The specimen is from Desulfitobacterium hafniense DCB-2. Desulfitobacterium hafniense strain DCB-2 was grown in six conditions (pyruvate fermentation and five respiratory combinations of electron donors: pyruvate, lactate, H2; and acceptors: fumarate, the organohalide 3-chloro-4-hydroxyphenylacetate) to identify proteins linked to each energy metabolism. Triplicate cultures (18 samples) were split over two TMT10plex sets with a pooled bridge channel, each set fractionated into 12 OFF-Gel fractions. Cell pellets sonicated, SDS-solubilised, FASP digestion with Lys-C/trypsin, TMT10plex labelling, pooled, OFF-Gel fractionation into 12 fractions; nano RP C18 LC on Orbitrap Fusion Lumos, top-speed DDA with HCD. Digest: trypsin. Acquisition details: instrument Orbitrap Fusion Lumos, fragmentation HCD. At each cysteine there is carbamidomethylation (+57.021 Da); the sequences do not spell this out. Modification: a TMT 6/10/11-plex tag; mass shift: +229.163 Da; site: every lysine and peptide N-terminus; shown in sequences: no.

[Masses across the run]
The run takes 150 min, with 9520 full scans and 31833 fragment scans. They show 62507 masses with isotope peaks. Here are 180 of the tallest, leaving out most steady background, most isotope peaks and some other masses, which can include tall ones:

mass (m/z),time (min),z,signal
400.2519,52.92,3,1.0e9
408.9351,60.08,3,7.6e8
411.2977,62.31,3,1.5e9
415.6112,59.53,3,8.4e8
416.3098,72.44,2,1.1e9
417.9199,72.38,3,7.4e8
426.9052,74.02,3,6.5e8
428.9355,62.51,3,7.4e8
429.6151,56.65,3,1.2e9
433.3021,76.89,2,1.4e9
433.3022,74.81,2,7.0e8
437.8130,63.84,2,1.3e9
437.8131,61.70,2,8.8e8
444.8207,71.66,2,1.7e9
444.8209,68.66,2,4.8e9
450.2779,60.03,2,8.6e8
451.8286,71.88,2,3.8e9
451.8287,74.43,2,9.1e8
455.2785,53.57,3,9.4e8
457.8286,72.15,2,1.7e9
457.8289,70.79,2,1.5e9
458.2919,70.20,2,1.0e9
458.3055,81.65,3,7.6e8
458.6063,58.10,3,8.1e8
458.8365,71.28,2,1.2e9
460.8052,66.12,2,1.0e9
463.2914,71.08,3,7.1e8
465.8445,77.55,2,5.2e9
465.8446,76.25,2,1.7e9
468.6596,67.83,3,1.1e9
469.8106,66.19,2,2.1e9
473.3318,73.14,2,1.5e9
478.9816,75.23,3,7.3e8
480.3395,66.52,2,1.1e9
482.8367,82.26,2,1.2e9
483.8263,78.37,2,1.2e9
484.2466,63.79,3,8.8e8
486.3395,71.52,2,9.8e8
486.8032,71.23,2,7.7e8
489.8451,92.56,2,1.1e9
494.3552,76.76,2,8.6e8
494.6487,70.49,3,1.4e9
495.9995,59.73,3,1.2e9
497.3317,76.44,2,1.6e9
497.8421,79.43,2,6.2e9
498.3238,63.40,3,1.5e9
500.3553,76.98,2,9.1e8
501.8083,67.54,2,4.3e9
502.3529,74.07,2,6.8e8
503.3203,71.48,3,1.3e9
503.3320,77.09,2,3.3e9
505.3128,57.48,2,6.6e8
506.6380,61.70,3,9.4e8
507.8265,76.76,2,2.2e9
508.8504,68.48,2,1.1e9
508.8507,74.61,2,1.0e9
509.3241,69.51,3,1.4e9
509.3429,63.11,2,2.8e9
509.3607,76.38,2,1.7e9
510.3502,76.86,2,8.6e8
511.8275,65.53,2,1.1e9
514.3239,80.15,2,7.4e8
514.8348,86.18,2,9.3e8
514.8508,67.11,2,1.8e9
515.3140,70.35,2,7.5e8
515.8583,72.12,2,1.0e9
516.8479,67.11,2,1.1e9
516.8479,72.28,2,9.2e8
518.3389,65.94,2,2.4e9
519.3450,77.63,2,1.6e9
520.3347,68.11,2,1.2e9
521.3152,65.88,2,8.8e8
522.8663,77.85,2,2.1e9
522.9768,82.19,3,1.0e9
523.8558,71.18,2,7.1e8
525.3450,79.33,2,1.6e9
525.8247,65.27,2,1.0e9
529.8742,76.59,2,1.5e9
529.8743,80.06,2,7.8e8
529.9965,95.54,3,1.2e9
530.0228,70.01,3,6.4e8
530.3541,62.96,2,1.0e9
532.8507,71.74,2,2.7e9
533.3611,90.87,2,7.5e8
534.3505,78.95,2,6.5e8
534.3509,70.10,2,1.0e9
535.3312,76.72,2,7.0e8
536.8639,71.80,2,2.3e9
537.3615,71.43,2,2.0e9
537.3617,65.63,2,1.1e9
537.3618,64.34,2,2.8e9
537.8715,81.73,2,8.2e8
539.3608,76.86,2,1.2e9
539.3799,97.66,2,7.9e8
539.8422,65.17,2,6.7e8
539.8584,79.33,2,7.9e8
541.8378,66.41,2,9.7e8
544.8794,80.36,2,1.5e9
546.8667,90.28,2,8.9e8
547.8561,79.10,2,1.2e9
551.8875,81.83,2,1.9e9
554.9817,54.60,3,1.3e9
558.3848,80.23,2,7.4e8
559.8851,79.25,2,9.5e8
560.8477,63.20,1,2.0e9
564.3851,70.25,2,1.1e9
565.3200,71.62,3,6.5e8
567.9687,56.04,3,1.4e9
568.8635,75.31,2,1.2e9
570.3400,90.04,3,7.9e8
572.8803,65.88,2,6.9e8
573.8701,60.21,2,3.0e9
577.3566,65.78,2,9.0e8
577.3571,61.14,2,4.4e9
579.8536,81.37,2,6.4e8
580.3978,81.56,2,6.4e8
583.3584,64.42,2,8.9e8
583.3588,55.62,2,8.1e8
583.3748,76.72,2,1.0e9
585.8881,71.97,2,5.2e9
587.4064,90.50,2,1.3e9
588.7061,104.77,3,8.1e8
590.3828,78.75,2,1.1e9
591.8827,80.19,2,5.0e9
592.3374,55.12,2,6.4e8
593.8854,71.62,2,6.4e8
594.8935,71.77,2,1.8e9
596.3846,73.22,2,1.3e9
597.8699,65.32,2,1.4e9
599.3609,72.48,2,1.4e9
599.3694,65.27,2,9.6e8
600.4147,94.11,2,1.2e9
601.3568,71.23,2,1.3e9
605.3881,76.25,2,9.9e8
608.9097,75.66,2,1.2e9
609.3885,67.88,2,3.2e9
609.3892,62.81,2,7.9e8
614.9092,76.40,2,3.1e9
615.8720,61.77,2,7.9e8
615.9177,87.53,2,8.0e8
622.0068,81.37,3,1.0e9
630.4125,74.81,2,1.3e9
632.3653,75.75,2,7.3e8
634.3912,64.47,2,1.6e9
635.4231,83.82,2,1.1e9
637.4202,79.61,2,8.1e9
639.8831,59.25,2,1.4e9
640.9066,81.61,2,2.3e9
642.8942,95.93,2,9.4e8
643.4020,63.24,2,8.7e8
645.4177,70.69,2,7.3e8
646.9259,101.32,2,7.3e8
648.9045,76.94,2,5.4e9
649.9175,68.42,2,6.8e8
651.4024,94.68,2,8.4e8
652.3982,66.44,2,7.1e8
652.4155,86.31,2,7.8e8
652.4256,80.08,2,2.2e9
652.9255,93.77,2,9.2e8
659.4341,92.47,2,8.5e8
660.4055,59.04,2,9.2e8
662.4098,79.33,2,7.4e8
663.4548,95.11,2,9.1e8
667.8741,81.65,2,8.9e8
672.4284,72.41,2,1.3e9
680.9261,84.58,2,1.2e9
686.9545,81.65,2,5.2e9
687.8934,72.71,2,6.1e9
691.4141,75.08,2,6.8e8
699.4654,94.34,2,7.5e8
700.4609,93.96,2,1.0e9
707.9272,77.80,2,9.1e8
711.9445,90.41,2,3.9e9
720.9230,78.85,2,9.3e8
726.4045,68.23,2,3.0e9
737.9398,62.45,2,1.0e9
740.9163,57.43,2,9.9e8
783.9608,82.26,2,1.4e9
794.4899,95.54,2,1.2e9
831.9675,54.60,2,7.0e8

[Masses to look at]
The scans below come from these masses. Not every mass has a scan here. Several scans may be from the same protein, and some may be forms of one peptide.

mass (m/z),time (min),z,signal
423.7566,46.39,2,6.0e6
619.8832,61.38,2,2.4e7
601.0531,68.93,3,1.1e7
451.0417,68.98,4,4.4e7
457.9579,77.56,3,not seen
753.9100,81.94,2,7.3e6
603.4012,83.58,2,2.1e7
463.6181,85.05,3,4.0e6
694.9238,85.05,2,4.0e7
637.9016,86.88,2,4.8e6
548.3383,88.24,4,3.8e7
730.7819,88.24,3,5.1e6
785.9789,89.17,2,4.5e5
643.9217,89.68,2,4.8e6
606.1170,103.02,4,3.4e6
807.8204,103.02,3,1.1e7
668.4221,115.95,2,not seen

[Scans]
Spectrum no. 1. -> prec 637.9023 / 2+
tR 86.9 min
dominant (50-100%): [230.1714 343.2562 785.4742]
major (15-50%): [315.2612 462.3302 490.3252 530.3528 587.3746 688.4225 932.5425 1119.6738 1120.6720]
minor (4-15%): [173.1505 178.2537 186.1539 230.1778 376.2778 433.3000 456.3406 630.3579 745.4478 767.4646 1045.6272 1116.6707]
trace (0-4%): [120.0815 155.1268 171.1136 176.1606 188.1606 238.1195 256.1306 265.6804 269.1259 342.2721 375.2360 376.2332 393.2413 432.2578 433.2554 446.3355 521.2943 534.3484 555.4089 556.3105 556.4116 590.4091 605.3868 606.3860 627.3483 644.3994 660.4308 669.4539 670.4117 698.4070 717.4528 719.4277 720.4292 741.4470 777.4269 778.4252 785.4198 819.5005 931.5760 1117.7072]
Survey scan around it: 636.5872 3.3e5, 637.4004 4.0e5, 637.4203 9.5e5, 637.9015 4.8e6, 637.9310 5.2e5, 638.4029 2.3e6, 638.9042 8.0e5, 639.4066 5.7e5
Annotation:
  376.28 y1 +K
  433.30 y2 +G
  530.35 y3 +P
  785.47 y6 +PTG
  393.24 y6^2
  932.54 y7 +F
  343.26 b1 +L
  490.33 b2 +F
  587.37 b3 +P
  688.42 b4 +T
  745.45 b5 +G
  767.46 y6-H2O
  670.41 b4-H2O
  315.26 a1
  462.33 a2
  660.43 a4
  717.45 a5
  238.12 int PTG-H2O
  256.13 int PTG
  120.08 immonium F
  230.17 whole tag
Shortlist:
1) LFPTGPGK, confident
Source protein: Sulfur relay protein, TusE/DsrC/DsvC family (Dhaf_0261, B8G0R0)

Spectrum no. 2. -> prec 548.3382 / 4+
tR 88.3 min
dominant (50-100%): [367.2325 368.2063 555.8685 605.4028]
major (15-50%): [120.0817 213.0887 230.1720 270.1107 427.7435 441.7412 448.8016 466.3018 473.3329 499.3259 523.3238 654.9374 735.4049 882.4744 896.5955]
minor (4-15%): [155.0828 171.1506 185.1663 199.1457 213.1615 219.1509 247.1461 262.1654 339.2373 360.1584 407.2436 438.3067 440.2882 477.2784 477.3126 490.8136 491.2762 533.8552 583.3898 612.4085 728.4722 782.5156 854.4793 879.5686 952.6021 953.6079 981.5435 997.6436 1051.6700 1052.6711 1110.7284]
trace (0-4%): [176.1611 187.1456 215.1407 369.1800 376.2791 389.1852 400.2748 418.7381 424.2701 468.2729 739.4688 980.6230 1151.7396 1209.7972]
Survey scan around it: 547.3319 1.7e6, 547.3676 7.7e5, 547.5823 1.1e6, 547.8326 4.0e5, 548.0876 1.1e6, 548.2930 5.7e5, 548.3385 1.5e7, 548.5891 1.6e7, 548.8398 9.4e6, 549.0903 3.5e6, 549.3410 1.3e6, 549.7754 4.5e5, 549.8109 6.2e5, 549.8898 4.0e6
Annotation:
  376.28 y1 +K
  473.33 y2 +P
  400.27 y5^2 +GIR
  896.60 y6 +P
  448.80 y6^2
  997.64 y7 +T
  499.33 y7^2
  1110.73 y8 +I
  555.87 y8^2
  1209.80 y9 +V
  605.40 y9^2
  654.94 y10^2 +V
  728.47 y11^2 +F
  367.23 b1 +H
  466.30 b2 +V
  523.32 b3 +G
  262.17 b3^2
  735.40 b5 +PD
  368.21 b5^2
  882.47 b6 +F
  441.74 b6^2
  981.54 b7 +V
  491.28 b7^2
  612.41 y3-NH3
  782.52 y5-NH3
  879.57 y6-NH3
  440.29 y6-NH3^2
  980.62 y7-NH3
  490.81 y7-NH3^2
  339.24 a1
  438.31 a2
  854.48 a6
  155.08 int GP
  171.15 int VV-CO
  185.17 int VI-CO
  187.15 int IT-CO
  199.15 int VV
  213.09 int PD
  213.16 int VI
  215.14 int IT
  219.15 int FV-CO
  247.15 int FV
  270.11 int GPD
  360.16 int PDF
  369.18 int VGPD
  424.27 int PGIR
  120.08 immonium F
  230.17 whole tag
Shortlist:
1) HVGPDFVVITPGIRPK, confident
Source protein: Orotidine 5'-phosphate decarboxylase (pyrF, B8FT07)

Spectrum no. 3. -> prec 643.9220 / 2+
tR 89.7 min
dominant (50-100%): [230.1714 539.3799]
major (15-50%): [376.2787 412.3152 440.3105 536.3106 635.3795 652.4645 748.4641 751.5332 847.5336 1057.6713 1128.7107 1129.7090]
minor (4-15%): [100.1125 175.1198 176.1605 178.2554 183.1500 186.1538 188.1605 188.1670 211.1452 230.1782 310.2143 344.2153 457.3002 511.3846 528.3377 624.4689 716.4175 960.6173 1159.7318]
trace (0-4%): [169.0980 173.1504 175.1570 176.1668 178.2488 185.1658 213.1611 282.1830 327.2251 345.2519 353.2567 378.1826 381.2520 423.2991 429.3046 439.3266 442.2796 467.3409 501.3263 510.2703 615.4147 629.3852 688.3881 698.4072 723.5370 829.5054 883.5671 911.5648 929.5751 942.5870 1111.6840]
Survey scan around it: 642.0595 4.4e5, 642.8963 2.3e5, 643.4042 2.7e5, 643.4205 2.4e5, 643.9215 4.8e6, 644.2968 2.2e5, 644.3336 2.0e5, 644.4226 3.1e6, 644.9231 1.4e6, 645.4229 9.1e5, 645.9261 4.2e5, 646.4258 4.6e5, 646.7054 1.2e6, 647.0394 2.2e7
Annotation:
  376.28 y1 +K
  536.31 y2 +C
  635.38 y3 +V
  748.46 y4 +I
  847.53 y5 +V
  960.62 y6 +I
  327.23 b1 +P
  440.31 b2 +I
  539.38 b3 +V
  652.46 b4 +I
  751.53 b5 +V
  911.56 b6 +C
  412.32 a2
  511.38 a3
  624.47 a4
  723.54 a5
  883.57 a6
  185.17 int IV-CO
  213.16 int IV
  230.17 whole tag
Shortlist:
1) PIVIVCK, confident
Source protein: Rhodanese domain protein (Dhaf_3866, B8FS94)

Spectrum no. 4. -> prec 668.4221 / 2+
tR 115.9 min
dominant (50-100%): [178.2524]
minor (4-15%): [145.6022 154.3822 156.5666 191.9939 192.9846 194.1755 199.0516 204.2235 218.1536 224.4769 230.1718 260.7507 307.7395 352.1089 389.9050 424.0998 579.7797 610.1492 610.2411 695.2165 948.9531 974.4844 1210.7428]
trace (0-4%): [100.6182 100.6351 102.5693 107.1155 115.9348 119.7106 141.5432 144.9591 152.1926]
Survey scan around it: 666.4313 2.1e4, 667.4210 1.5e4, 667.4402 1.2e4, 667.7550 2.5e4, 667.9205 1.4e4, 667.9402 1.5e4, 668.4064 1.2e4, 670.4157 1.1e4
Annotation: no assignments
Shortlist: unknown

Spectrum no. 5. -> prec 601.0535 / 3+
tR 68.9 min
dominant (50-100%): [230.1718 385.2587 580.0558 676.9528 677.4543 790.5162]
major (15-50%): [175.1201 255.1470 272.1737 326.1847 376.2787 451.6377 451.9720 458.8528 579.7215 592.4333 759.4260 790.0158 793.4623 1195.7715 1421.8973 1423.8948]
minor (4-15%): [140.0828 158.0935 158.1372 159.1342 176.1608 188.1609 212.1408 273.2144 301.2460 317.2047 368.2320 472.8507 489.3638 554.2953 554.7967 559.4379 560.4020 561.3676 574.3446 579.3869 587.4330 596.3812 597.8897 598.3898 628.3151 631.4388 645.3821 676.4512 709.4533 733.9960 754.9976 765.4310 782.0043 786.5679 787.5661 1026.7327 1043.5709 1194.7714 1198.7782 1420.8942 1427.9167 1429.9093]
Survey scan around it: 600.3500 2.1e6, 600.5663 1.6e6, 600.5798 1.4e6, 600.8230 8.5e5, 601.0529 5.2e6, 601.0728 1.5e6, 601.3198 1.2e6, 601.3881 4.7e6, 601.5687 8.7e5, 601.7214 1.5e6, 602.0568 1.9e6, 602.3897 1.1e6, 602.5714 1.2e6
Annotation:
  175.12 y1 +R
  272.17 y2 +P
  385.26 y3 +L
  587.43 b1 +K
  472.85 b2^2 +K
  158.09 y1-NH3
  255.15 y2-NH3
  368.23 y3-NH3
  793.46 y7-CH4SO
  559.44 a1
  579.72 precursor-CH4SO^3
  230.17 whole tag
Shortlist:
1) KKPM[+15.9949]IDLPR, leaning
Source protein: CRM domain-containing protein (Dhaf_4333, B8FUR8), if the peptide is right

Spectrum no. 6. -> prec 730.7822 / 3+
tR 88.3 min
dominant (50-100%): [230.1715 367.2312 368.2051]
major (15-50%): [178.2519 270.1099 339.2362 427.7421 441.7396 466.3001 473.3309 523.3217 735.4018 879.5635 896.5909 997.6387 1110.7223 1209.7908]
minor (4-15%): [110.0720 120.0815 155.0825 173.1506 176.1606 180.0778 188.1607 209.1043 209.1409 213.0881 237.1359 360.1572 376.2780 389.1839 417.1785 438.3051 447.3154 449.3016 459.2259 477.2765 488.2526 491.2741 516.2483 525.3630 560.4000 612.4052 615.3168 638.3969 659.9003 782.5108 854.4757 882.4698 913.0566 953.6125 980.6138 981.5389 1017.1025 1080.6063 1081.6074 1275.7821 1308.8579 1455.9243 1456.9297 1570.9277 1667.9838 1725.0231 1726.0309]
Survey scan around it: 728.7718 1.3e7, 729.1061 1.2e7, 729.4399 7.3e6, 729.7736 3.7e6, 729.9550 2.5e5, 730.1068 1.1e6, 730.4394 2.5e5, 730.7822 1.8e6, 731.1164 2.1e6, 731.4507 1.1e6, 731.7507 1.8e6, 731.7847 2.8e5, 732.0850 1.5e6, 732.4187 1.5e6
Same neutral mass as scan 2, in a different charge state and at about the same time. Recurring here: that scan's b7, b7^2, y1, y2, y6, y7, y8 and y9.
Annotation:
  376.28 y1 +K
  473.33 y2 +P
  896.59 y6
  997.64 y7 +T
  1110.72 y8 +I
  1209.79 y9 +V
  1308.86 y10 +V
  1455.92 y11 +F
  1725.02 y14 +GPD
  367.23 b1 +H
  466.30 b2 +V
  523.32 b3 +G
  735.40 b5 +PD
  368.21 b5^2
  882.47 b6 +F
  441.74 b6^2
  981.54 b7 +V
  491.27 b7^2
  1080.61 b8 +V
  612.41 y3-NH3
  782.51 y5-NH3
  879.56 y6-NH3
  980.61 y7-NH3
  339.24 a1
  438.31 a2
  854.48 a6
  155.08 int GP
  213.09 int PD
  270.11 int GPD
  360.16 int PDF
  417.18 int GPDF
  459.23 int PDFV
  110.07 immonium H
  120.08 immonium F
  230.17 whole tag
  1081.61 b8 isotope
  1456.93 y11 isotope
  1726.03 y14 isotope
Shortlist:
1) HVGPDFVVITPGIRPK, confident
Source protein: Orotidine 5'-phosphate decarboxylase (pyrF, B8FT07)

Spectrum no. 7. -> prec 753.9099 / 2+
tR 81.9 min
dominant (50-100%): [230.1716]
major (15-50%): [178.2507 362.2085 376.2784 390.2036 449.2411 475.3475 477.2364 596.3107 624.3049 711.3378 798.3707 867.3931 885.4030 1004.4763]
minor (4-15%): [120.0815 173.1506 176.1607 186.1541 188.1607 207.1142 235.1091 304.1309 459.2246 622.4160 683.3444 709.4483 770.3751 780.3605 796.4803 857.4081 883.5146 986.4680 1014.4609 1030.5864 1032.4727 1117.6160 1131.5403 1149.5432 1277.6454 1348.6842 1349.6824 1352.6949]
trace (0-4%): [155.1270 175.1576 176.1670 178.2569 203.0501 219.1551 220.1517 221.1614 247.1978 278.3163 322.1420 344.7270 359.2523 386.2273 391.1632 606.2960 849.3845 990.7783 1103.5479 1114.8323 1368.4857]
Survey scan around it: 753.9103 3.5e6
Annotation:
  376.28 y1 +K
  475.35 y2 +V
  622.42 y3 +F
  709.45 y4 +S
  796.48 y5 +S
  883.51 y6 +S
  1030.59 y7 +F
  1117.62 y8 +S
  390.20 b1 +C
  477.24 b2 +S
  624.30 b3 +F
  711.34 b4 +S
  798.37 b5 +S
  885.40 b6 +S
  1032.47 b7 +F
  1131.54 b8 +V
  359.25 y1-NH3
  459.22 b2-H2O
  606.30 b3-H2O
  780.36 b5-H2O
  867.39 b6-H2O
  1014.46 b7-H2O
  362.21 a1
  449.24 a2
  596.31 a3
  683.34 a4
  770.38 a5
  857.41 a6
  1004.48 a7
  1103.55 a8
  207.11 int SF-CO
  235.11 int SF
  304.13 int SFS-H2O
  322.14 int SFS
  120.08 immonium F
  230.17 whole tag
Shortlist:
1) CSFSSSFVK, confident
Source protein: Radical SAM domain protein (Dhaf_3141, B8G0A3)

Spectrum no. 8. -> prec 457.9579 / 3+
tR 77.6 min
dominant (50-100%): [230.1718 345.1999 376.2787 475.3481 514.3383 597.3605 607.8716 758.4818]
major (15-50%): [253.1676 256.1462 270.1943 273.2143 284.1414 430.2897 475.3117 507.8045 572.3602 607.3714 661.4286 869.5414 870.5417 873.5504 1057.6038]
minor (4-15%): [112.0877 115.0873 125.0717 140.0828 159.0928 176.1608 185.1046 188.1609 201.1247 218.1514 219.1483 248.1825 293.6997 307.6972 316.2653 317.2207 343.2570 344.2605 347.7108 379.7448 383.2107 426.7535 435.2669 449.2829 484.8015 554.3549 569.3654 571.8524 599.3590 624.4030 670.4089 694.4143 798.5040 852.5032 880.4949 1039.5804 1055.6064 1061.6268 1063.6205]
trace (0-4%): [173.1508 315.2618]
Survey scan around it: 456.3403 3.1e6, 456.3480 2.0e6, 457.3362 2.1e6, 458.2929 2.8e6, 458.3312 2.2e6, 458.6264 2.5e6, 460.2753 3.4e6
Annotation:
  376.28 y1 +K
  475.35 y2 +V
  661.43 y3 +W
  758.48 y4 +P
  379.74 y4^2
  514.34 y6^2 +IR
  345.20 b1 +D
  307.70 b3^2 +IR
  449.28 y5-NH3^2
  597.36 b3-NH3
  694.41 b4-NH3
  347.71 b4-NH3^2
  880.49 b5-NH3
  430.29 a2
  256.15 int PW-CO
  270.19 int IR
  284.14 int PW
  383.21 int PWV
  112.09 immonium R-NH3
  159.09 immonium W
  230.17 whole tag
Shortlist:
1) DIRPWVK, confident
Source protein: Radical sam protein, putative (Dhaf_4340, B8FUS5)

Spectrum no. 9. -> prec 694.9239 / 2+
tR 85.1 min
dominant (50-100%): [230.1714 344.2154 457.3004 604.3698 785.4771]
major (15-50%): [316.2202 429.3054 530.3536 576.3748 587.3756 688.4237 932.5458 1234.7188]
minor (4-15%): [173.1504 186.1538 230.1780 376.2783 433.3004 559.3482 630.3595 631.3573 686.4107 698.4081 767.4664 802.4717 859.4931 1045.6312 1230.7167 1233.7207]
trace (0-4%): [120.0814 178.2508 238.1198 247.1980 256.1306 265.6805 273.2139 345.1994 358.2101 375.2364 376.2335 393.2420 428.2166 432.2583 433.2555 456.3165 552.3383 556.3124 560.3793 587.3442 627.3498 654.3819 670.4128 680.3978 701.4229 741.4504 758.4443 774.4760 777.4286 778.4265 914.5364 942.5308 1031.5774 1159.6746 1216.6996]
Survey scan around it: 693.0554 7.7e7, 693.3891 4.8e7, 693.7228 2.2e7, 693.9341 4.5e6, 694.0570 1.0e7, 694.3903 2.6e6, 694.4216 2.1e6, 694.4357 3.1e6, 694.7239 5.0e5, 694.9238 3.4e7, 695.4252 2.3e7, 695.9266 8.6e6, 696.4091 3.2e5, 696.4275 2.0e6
Against scan 1, the neutral mass is about 114.04 Da heavier. Recurring here: scan 1's y1, y2, y3, y6, y6^2 and y7. Moved by the same mass: that scan's b1 to 457.30 (b2 here), b2 to 604.37 (b3 here), b3 to 701.42 (b4 here), b4 to 802.47 (b5 here), b5 to 859.49 (b6 here).
Annotation:
  376.28 y1 +K
  433.30 y2 +G
  530.35 y3 +P
  587.38 y4 +G
  688.42 y5 +T
  785.48 y6 +P
  393.24 y6^2
  932.55 y7 +F
  1045.63 y8 +L
  344.22 b1 +N
  457.30 b2 +L
  604.37 b3 +F
  701.42 b4 +P
  802.47 b5 +T
  859.49 b6 +G
  670.41 y5-H2O
  767.47 y6-H2O
  914.54 y7-H2O
  587.34 b3-NH3
  316.22 a1
  429.31 a2
  576.37 a3
  774.48 a5
  686.41 precursor-NH3^2
  238.12 int PTG-H2O
  256.13 int PTG
  120.08 immonium F
  230.17 whole tag
Shortlist:
1) NLFPTGPGK, confident
Source protein: Sulfur relay protein, TusE/DsrC/DsvC family (Dhaf_0261, B8G0R0)

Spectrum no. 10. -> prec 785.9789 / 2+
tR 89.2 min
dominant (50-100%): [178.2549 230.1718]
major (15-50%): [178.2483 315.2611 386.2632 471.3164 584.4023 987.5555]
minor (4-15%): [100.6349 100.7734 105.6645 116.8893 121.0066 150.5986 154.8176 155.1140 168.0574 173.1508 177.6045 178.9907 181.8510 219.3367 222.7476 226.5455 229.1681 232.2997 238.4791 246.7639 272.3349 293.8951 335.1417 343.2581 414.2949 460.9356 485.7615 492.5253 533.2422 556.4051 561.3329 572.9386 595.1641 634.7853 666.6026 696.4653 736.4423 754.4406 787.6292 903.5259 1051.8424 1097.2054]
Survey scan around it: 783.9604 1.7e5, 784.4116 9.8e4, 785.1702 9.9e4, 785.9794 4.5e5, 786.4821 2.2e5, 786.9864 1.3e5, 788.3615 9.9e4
Annotation:
  335.14 y3 +GCV
  533.24 y5 +PT
  987.56 y7 +PK
  343.26 b1 +I
  414.29 b2 +A
  471.32 b3 +G
  584.40 b4 +L
  315.26 a1
  556.41 a4
  230.17 whole tag
Shortlist:
1) IAGLPKPTGCV, confident
Source protein: Sulfur relay protein, TusE/DsrC/DsvC family (Dhaf_0261, B8G0R0)

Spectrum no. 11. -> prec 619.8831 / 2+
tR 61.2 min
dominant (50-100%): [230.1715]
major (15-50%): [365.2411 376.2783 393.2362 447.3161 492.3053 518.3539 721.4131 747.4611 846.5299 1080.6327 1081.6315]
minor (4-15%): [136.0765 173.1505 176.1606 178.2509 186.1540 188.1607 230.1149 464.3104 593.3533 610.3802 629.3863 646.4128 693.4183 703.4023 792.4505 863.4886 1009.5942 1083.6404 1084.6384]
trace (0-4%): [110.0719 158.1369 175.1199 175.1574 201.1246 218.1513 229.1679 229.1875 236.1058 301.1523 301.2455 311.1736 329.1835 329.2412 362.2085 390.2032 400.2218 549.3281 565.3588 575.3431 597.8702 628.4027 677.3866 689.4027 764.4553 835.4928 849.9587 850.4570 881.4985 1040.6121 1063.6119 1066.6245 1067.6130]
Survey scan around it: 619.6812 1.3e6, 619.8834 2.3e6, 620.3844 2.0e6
Annotation:
  376.28 y1 +K
  447.32 y2 +A
  518.35 y3 +A
  646.41 y4 +Q
  747.46 y5 +T
  846.53 y6 +V
  393.24 b1 +Y
  492.31 b2 +V
  593.35 b3 +T
  721.41 b4 +Q
  792.45 b5 +A
  863.49 b6 +A
  628.40 y4-H2O
  629.39 y4-NH3
  575.34 b3-H2O
  703.40 b4-H2O
  365.24 a1
  464.31 a2
  565.36 a3
  693.42 a4
  764.46 a5
  835.49 a6
  201.12 int VT
  230.11 int TQ
  301.15 int TQA
  311.17 int VTQ-H2O
  329.18 int VTQ
  400.22 int VTQA
  136.08 immonium Y
  230.17 whole tag
Shortlist:
1) YVTQAAK, confident
Source protein: Radical sam protein, putative (Dhaf_4340, B8FUS5)

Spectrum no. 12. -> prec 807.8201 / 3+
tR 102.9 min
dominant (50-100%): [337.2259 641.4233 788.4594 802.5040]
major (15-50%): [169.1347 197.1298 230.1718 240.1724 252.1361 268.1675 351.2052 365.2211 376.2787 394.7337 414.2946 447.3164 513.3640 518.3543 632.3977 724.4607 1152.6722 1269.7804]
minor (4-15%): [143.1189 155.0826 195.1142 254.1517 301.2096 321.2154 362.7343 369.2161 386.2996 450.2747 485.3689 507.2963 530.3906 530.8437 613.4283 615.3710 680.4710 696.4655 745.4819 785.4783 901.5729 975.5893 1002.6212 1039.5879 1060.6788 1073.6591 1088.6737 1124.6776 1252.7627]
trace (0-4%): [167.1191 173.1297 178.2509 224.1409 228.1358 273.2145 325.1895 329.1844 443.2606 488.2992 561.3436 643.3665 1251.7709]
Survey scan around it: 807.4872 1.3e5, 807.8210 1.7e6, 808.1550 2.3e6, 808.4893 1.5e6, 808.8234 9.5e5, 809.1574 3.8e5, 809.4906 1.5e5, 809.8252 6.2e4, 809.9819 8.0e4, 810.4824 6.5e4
Annotation:
  376.28 y1 +K
  447.32 y2 +A
  518.35 y3 +A
  632.40 y4 +N
  745.48 y5 +I
  802.50 y6 +G
  901.57 y7 +V
  1002.62 y8 +T
  1073.66 y9 +A
  1269.78 y11 +PV
  301.21 b1 +A
  414.29 b2 +I
  513.36 b3 +V
  641.42 b4 +Q
  788.46 b5 +M[+15.9949]
  1039.59 b8 +PPG
  1152.67 b9 +I
  615.37 y4-NH3
  785.48 y6-NH3
  1251.77 y11-H2O
  1252.76 y11-NH3
  724.46 b5-CH4SO
  975.59 b8-CH4SO
  1088.67 b9-CH4SO
  273.21 a1
  386.30 a2
  485.37 a3
  613.43 a4
  1124.68 a9
  155.08 int PG
  167.12 int PP-CO
  169.13 int PV-CO
  195.11 int PP
  197.13 int PV
  228.14 int VQ
  252.14 int PPG
  268.17 int PGI
  329.18 int ATVG
  365.22 int PPGI
  369.22 int PVAT
  561.34 int PPGIPV
  230.17 whole tag
Shortlist:
1) AIVQM[+15.9949]PPGIPVATVGINAAK, confident
Source protein: N5-carboxyaminoimidazole ribonucleotide mutase (purE, B8FNZ9)

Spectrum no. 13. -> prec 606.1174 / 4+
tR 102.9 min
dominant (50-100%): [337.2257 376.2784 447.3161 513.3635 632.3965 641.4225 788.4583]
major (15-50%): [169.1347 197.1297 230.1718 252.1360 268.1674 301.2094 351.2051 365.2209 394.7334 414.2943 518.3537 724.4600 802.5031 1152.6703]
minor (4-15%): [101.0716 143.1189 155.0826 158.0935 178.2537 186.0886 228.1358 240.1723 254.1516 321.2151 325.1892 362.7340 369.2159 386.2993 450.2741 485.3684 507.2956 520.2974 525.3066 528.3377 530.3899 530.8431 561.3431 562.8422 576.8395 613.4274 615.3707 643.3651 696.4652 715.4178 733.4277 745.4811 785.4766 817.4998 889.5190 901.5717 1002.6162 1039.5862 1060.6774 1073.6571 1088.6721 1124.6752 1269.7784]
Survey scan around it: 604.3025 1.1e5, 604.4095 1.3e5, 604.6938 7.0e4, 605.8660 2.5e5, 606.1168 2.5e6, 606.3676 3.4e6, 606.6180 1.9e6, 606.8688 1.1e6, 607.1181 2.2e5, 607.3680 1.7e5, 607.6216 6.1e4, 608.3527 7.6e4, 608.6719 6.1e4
The same neutral mass as scan 12, at another charge and at about the same time. The peaks in common include that scan's y3, y4, y5, y6, y7, y8, y9 and y11.
Annotation:
  376.28 y1 +K
  447.32 y2 +A
  518.35 y3 +A
  632.40 y4 +N
  745.48 y5 +I
  802.50 y6 +G
  901.57 y7 +V
  1002.62 y8 +T
  1073.66 y9 +A
  1269.78 y11 +PV
  817.50 y15^2
  301.21 b1 +A
  414.29 b2 +I
  513.36 b3 +V
  641.42 b4 +Q
  788.46 b5 +M[+15.9949]
  1039.59 b8 +PPG
  1152.67 b9 +I
  615.37 y4-NH3
  785.48 y6-NH3
  724.46 b5-CH4SO
  1088.67 b9-CH4SO
  386.30 a2
  485.37 a3
  613.43 a4
  1124.68 a9
  155.08 int PG
  158.09 int NA-CO
  169.13 int PV-CO
  186.09 int NA
  197.13 int PV
  228.14 int VQ
  252.14 int PPG
  268.17 int PGI
  365.22 int PPGI
  369.22 int PVAT
  525.31 int PVATVG
  561.34 int PPGIPV
  101.07 immonium Q
  230.17 whole tag
Shortlist:
1) AIVQM[+15.9949]PPGIPVATVGINAAK, confident
Source protein: N5-carboxyaminoimidazole ribonucleotide mutase (purE, B8FNZ9)

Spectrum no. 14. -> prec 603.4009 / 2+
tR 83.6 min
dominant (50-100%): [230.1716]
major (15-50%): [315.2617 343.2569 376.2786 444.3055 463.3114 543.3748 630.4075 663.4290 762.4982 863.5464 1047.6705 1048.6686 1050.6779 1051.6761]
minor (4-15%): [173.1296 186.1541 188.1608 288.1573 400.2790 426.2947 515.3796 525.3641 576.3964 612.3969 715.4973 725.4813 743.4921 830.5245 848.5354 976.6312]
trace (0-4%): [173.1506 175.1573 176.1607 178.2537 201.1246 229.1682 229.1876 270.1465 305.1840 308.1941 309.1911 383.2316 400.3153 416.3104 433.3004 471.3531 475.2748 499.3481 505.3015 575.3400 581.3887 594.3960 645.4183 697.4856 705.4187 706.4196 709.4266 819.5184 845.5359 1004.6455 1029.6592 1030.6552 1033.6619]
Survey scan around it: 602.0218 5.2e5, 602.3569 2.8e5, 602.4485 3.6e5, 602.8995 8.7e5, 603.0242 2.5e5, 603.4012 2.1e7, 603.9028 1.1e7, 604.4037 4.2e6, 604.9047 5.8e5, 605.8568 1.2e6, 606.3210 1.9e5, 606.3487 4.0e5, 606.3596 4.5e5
Annotation:
  376.28 y1 +K
  463.31 y2 +S
  576.40 y3 +I
  663.43 y4 +S
  762.50 y5 +V
  863.55 y6 +T
  343.26 b1 +I
  444.31 b2 +T
  543.37 b3 +V
  630.41 b4 +S
  743.49 b5 +I
  830.52 b6 +S
  645.42 y4-H2O
  845.54 y6-H2O
  426.29 b2-H2O
  525.36 b3-H2O
  612.40 b4-H2O
  725.48 b5-H2O
  315.26 a1
  416.31 a2
  515.38 a3
  715.50 a5
  594.40 precursor-H2O^2
  173.13 int TV-CO
  201.12 int TV
  270.15 int TVS-H2O
  288.16 int TVS
  230.17 whole tag
Shortlist:
1) ITVSISK, confident
Source protein: Uncharacterized protein (Dhaf_2711, B8FWC5)

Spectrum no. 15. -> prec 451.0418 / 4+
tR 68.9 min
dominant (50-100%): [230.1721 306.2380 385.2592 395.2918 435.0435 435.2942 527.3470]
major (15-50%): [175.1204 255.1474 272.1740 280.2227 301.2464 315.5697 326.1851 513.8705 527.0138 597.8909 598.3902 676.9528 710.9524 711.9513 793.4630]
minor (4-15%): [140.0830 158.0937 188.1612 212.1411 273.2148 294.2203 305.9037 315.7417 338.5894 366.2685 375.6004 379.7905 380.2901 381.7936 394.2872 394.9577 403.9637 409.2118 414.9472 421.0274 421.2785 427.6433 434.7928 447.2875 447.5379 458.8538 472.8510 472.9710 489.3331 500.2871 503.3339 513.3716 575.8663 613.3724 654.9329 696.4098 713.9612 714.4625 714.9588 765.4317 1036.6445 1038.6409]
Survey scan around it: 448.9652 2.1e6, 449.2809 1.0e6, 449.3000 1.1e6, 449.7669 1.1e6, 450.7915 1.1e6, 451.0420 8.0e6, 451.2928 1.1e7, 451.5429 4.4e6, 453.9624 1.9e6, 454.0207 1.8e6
Annotation:
  175.12 y1 +R
  272.17 y2 +P
  385.26 y3 +L
  500.29 y4 +D
  613.37 y5 +I
  294.22 b1^2 +K
  472.85 b2^2 +K
  315.57 b2^3
  472.97 b6^3
  158.09 y1-NH3
  255.15 y2-NH3
  696.41 y6-CH4SO
  793.46 y7-CH4SO
  435.04 precursor-CH4SO^4
  230.17 whole tag
  435.29 precursor-CH4SO^4 isotope
Shortlist:
1) KKPM[+15.9949]IDLPR, fairly confident
Source protein: CRM domain-containing protein (Dhaf_4333, B8FUR8)

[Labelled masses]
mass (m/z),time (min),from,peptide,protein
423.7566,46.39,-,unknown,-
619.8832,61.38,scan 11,YVTQAAK,"Radical sam protein, putative (B8FUS5)"
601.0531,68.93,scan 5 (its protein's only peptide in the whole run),KKPM[+15.9949]IDLPR (uncertain),"CRM domain-containing protein (B8FUR8), if the peptide is right (rests on one peptide)"
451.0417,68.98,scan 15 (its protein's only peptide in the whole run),KKPM[+15.9949]IDLPR,CRM domain-containing protein (B8FUR8) (rests on one peptide)
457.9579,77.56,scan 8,DIRPWVK,"Radical sam protein, putative (B8FUS5)"
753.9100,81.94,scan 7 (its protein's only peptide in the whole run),CSFSSSFVK,Radical SAM domain protein (B8G0A3) (rests on one peptide)
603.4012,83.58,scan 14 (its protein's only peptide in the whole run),ITVSISK,Uncharacterized protein (B8FWC5) (rests on one peptide)
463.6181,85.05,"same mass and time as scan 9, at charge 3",NLFPTGPGK,"Sulfur relay protein, TusE/DsrC/DsvC family (B8G0R0)"
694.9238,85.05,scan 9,NLFPTGPGK,"Sulfur relay protein, TusE/DsrC/DsvC family (B8G0R0)"
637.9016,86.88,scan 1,LFPTGPGK,"Sulfur relay protein, TusE/DsrC/DsvC family (B8G0R0)"
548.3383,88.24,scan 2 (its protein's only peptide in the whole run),HVGPDFVVITPGIRPK,pyrF (rests on one peptide)
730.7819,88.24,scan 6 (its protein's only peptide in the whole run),HVGPDFVVITPGIRPK,pyrF (rests on one peptide)
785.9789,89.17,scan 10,IAGLPKPTGCV,"Sulfur relay protein, TusE/DsrC/DsvC family (B8G0R0)"
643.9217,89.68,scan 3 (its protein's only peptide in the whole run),PIVIVCK,Rhodanese domain protein (B8FS94) (rests on one peptide)
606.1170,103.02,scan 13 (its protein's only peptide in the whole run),AIVQM[+15.9949]PPGIPVATVGINAAK,purE (rests on one peptide)
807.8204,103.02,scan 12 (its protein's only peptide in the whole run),AIVQM[+15.9949]PPGIPVATVGINAAK,purE (rests on one peptide)
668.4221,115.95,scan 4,unknown,-

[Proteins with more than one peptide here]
- Scans 1, 9 and 10: 3 peptides of Sulfur relay protein, TusE/DsrC/DsvC family (Dhaf_0261, B8G0R0). These scans cover residues 82-90 and 95-105 of its 105 residues.
- Scans 8 and 11: 2 peptides of Radical sam protein, putative (Dhaf_4340, B8FUS5). These scans cover residues 100-106 and 159-165 of its 237 residues.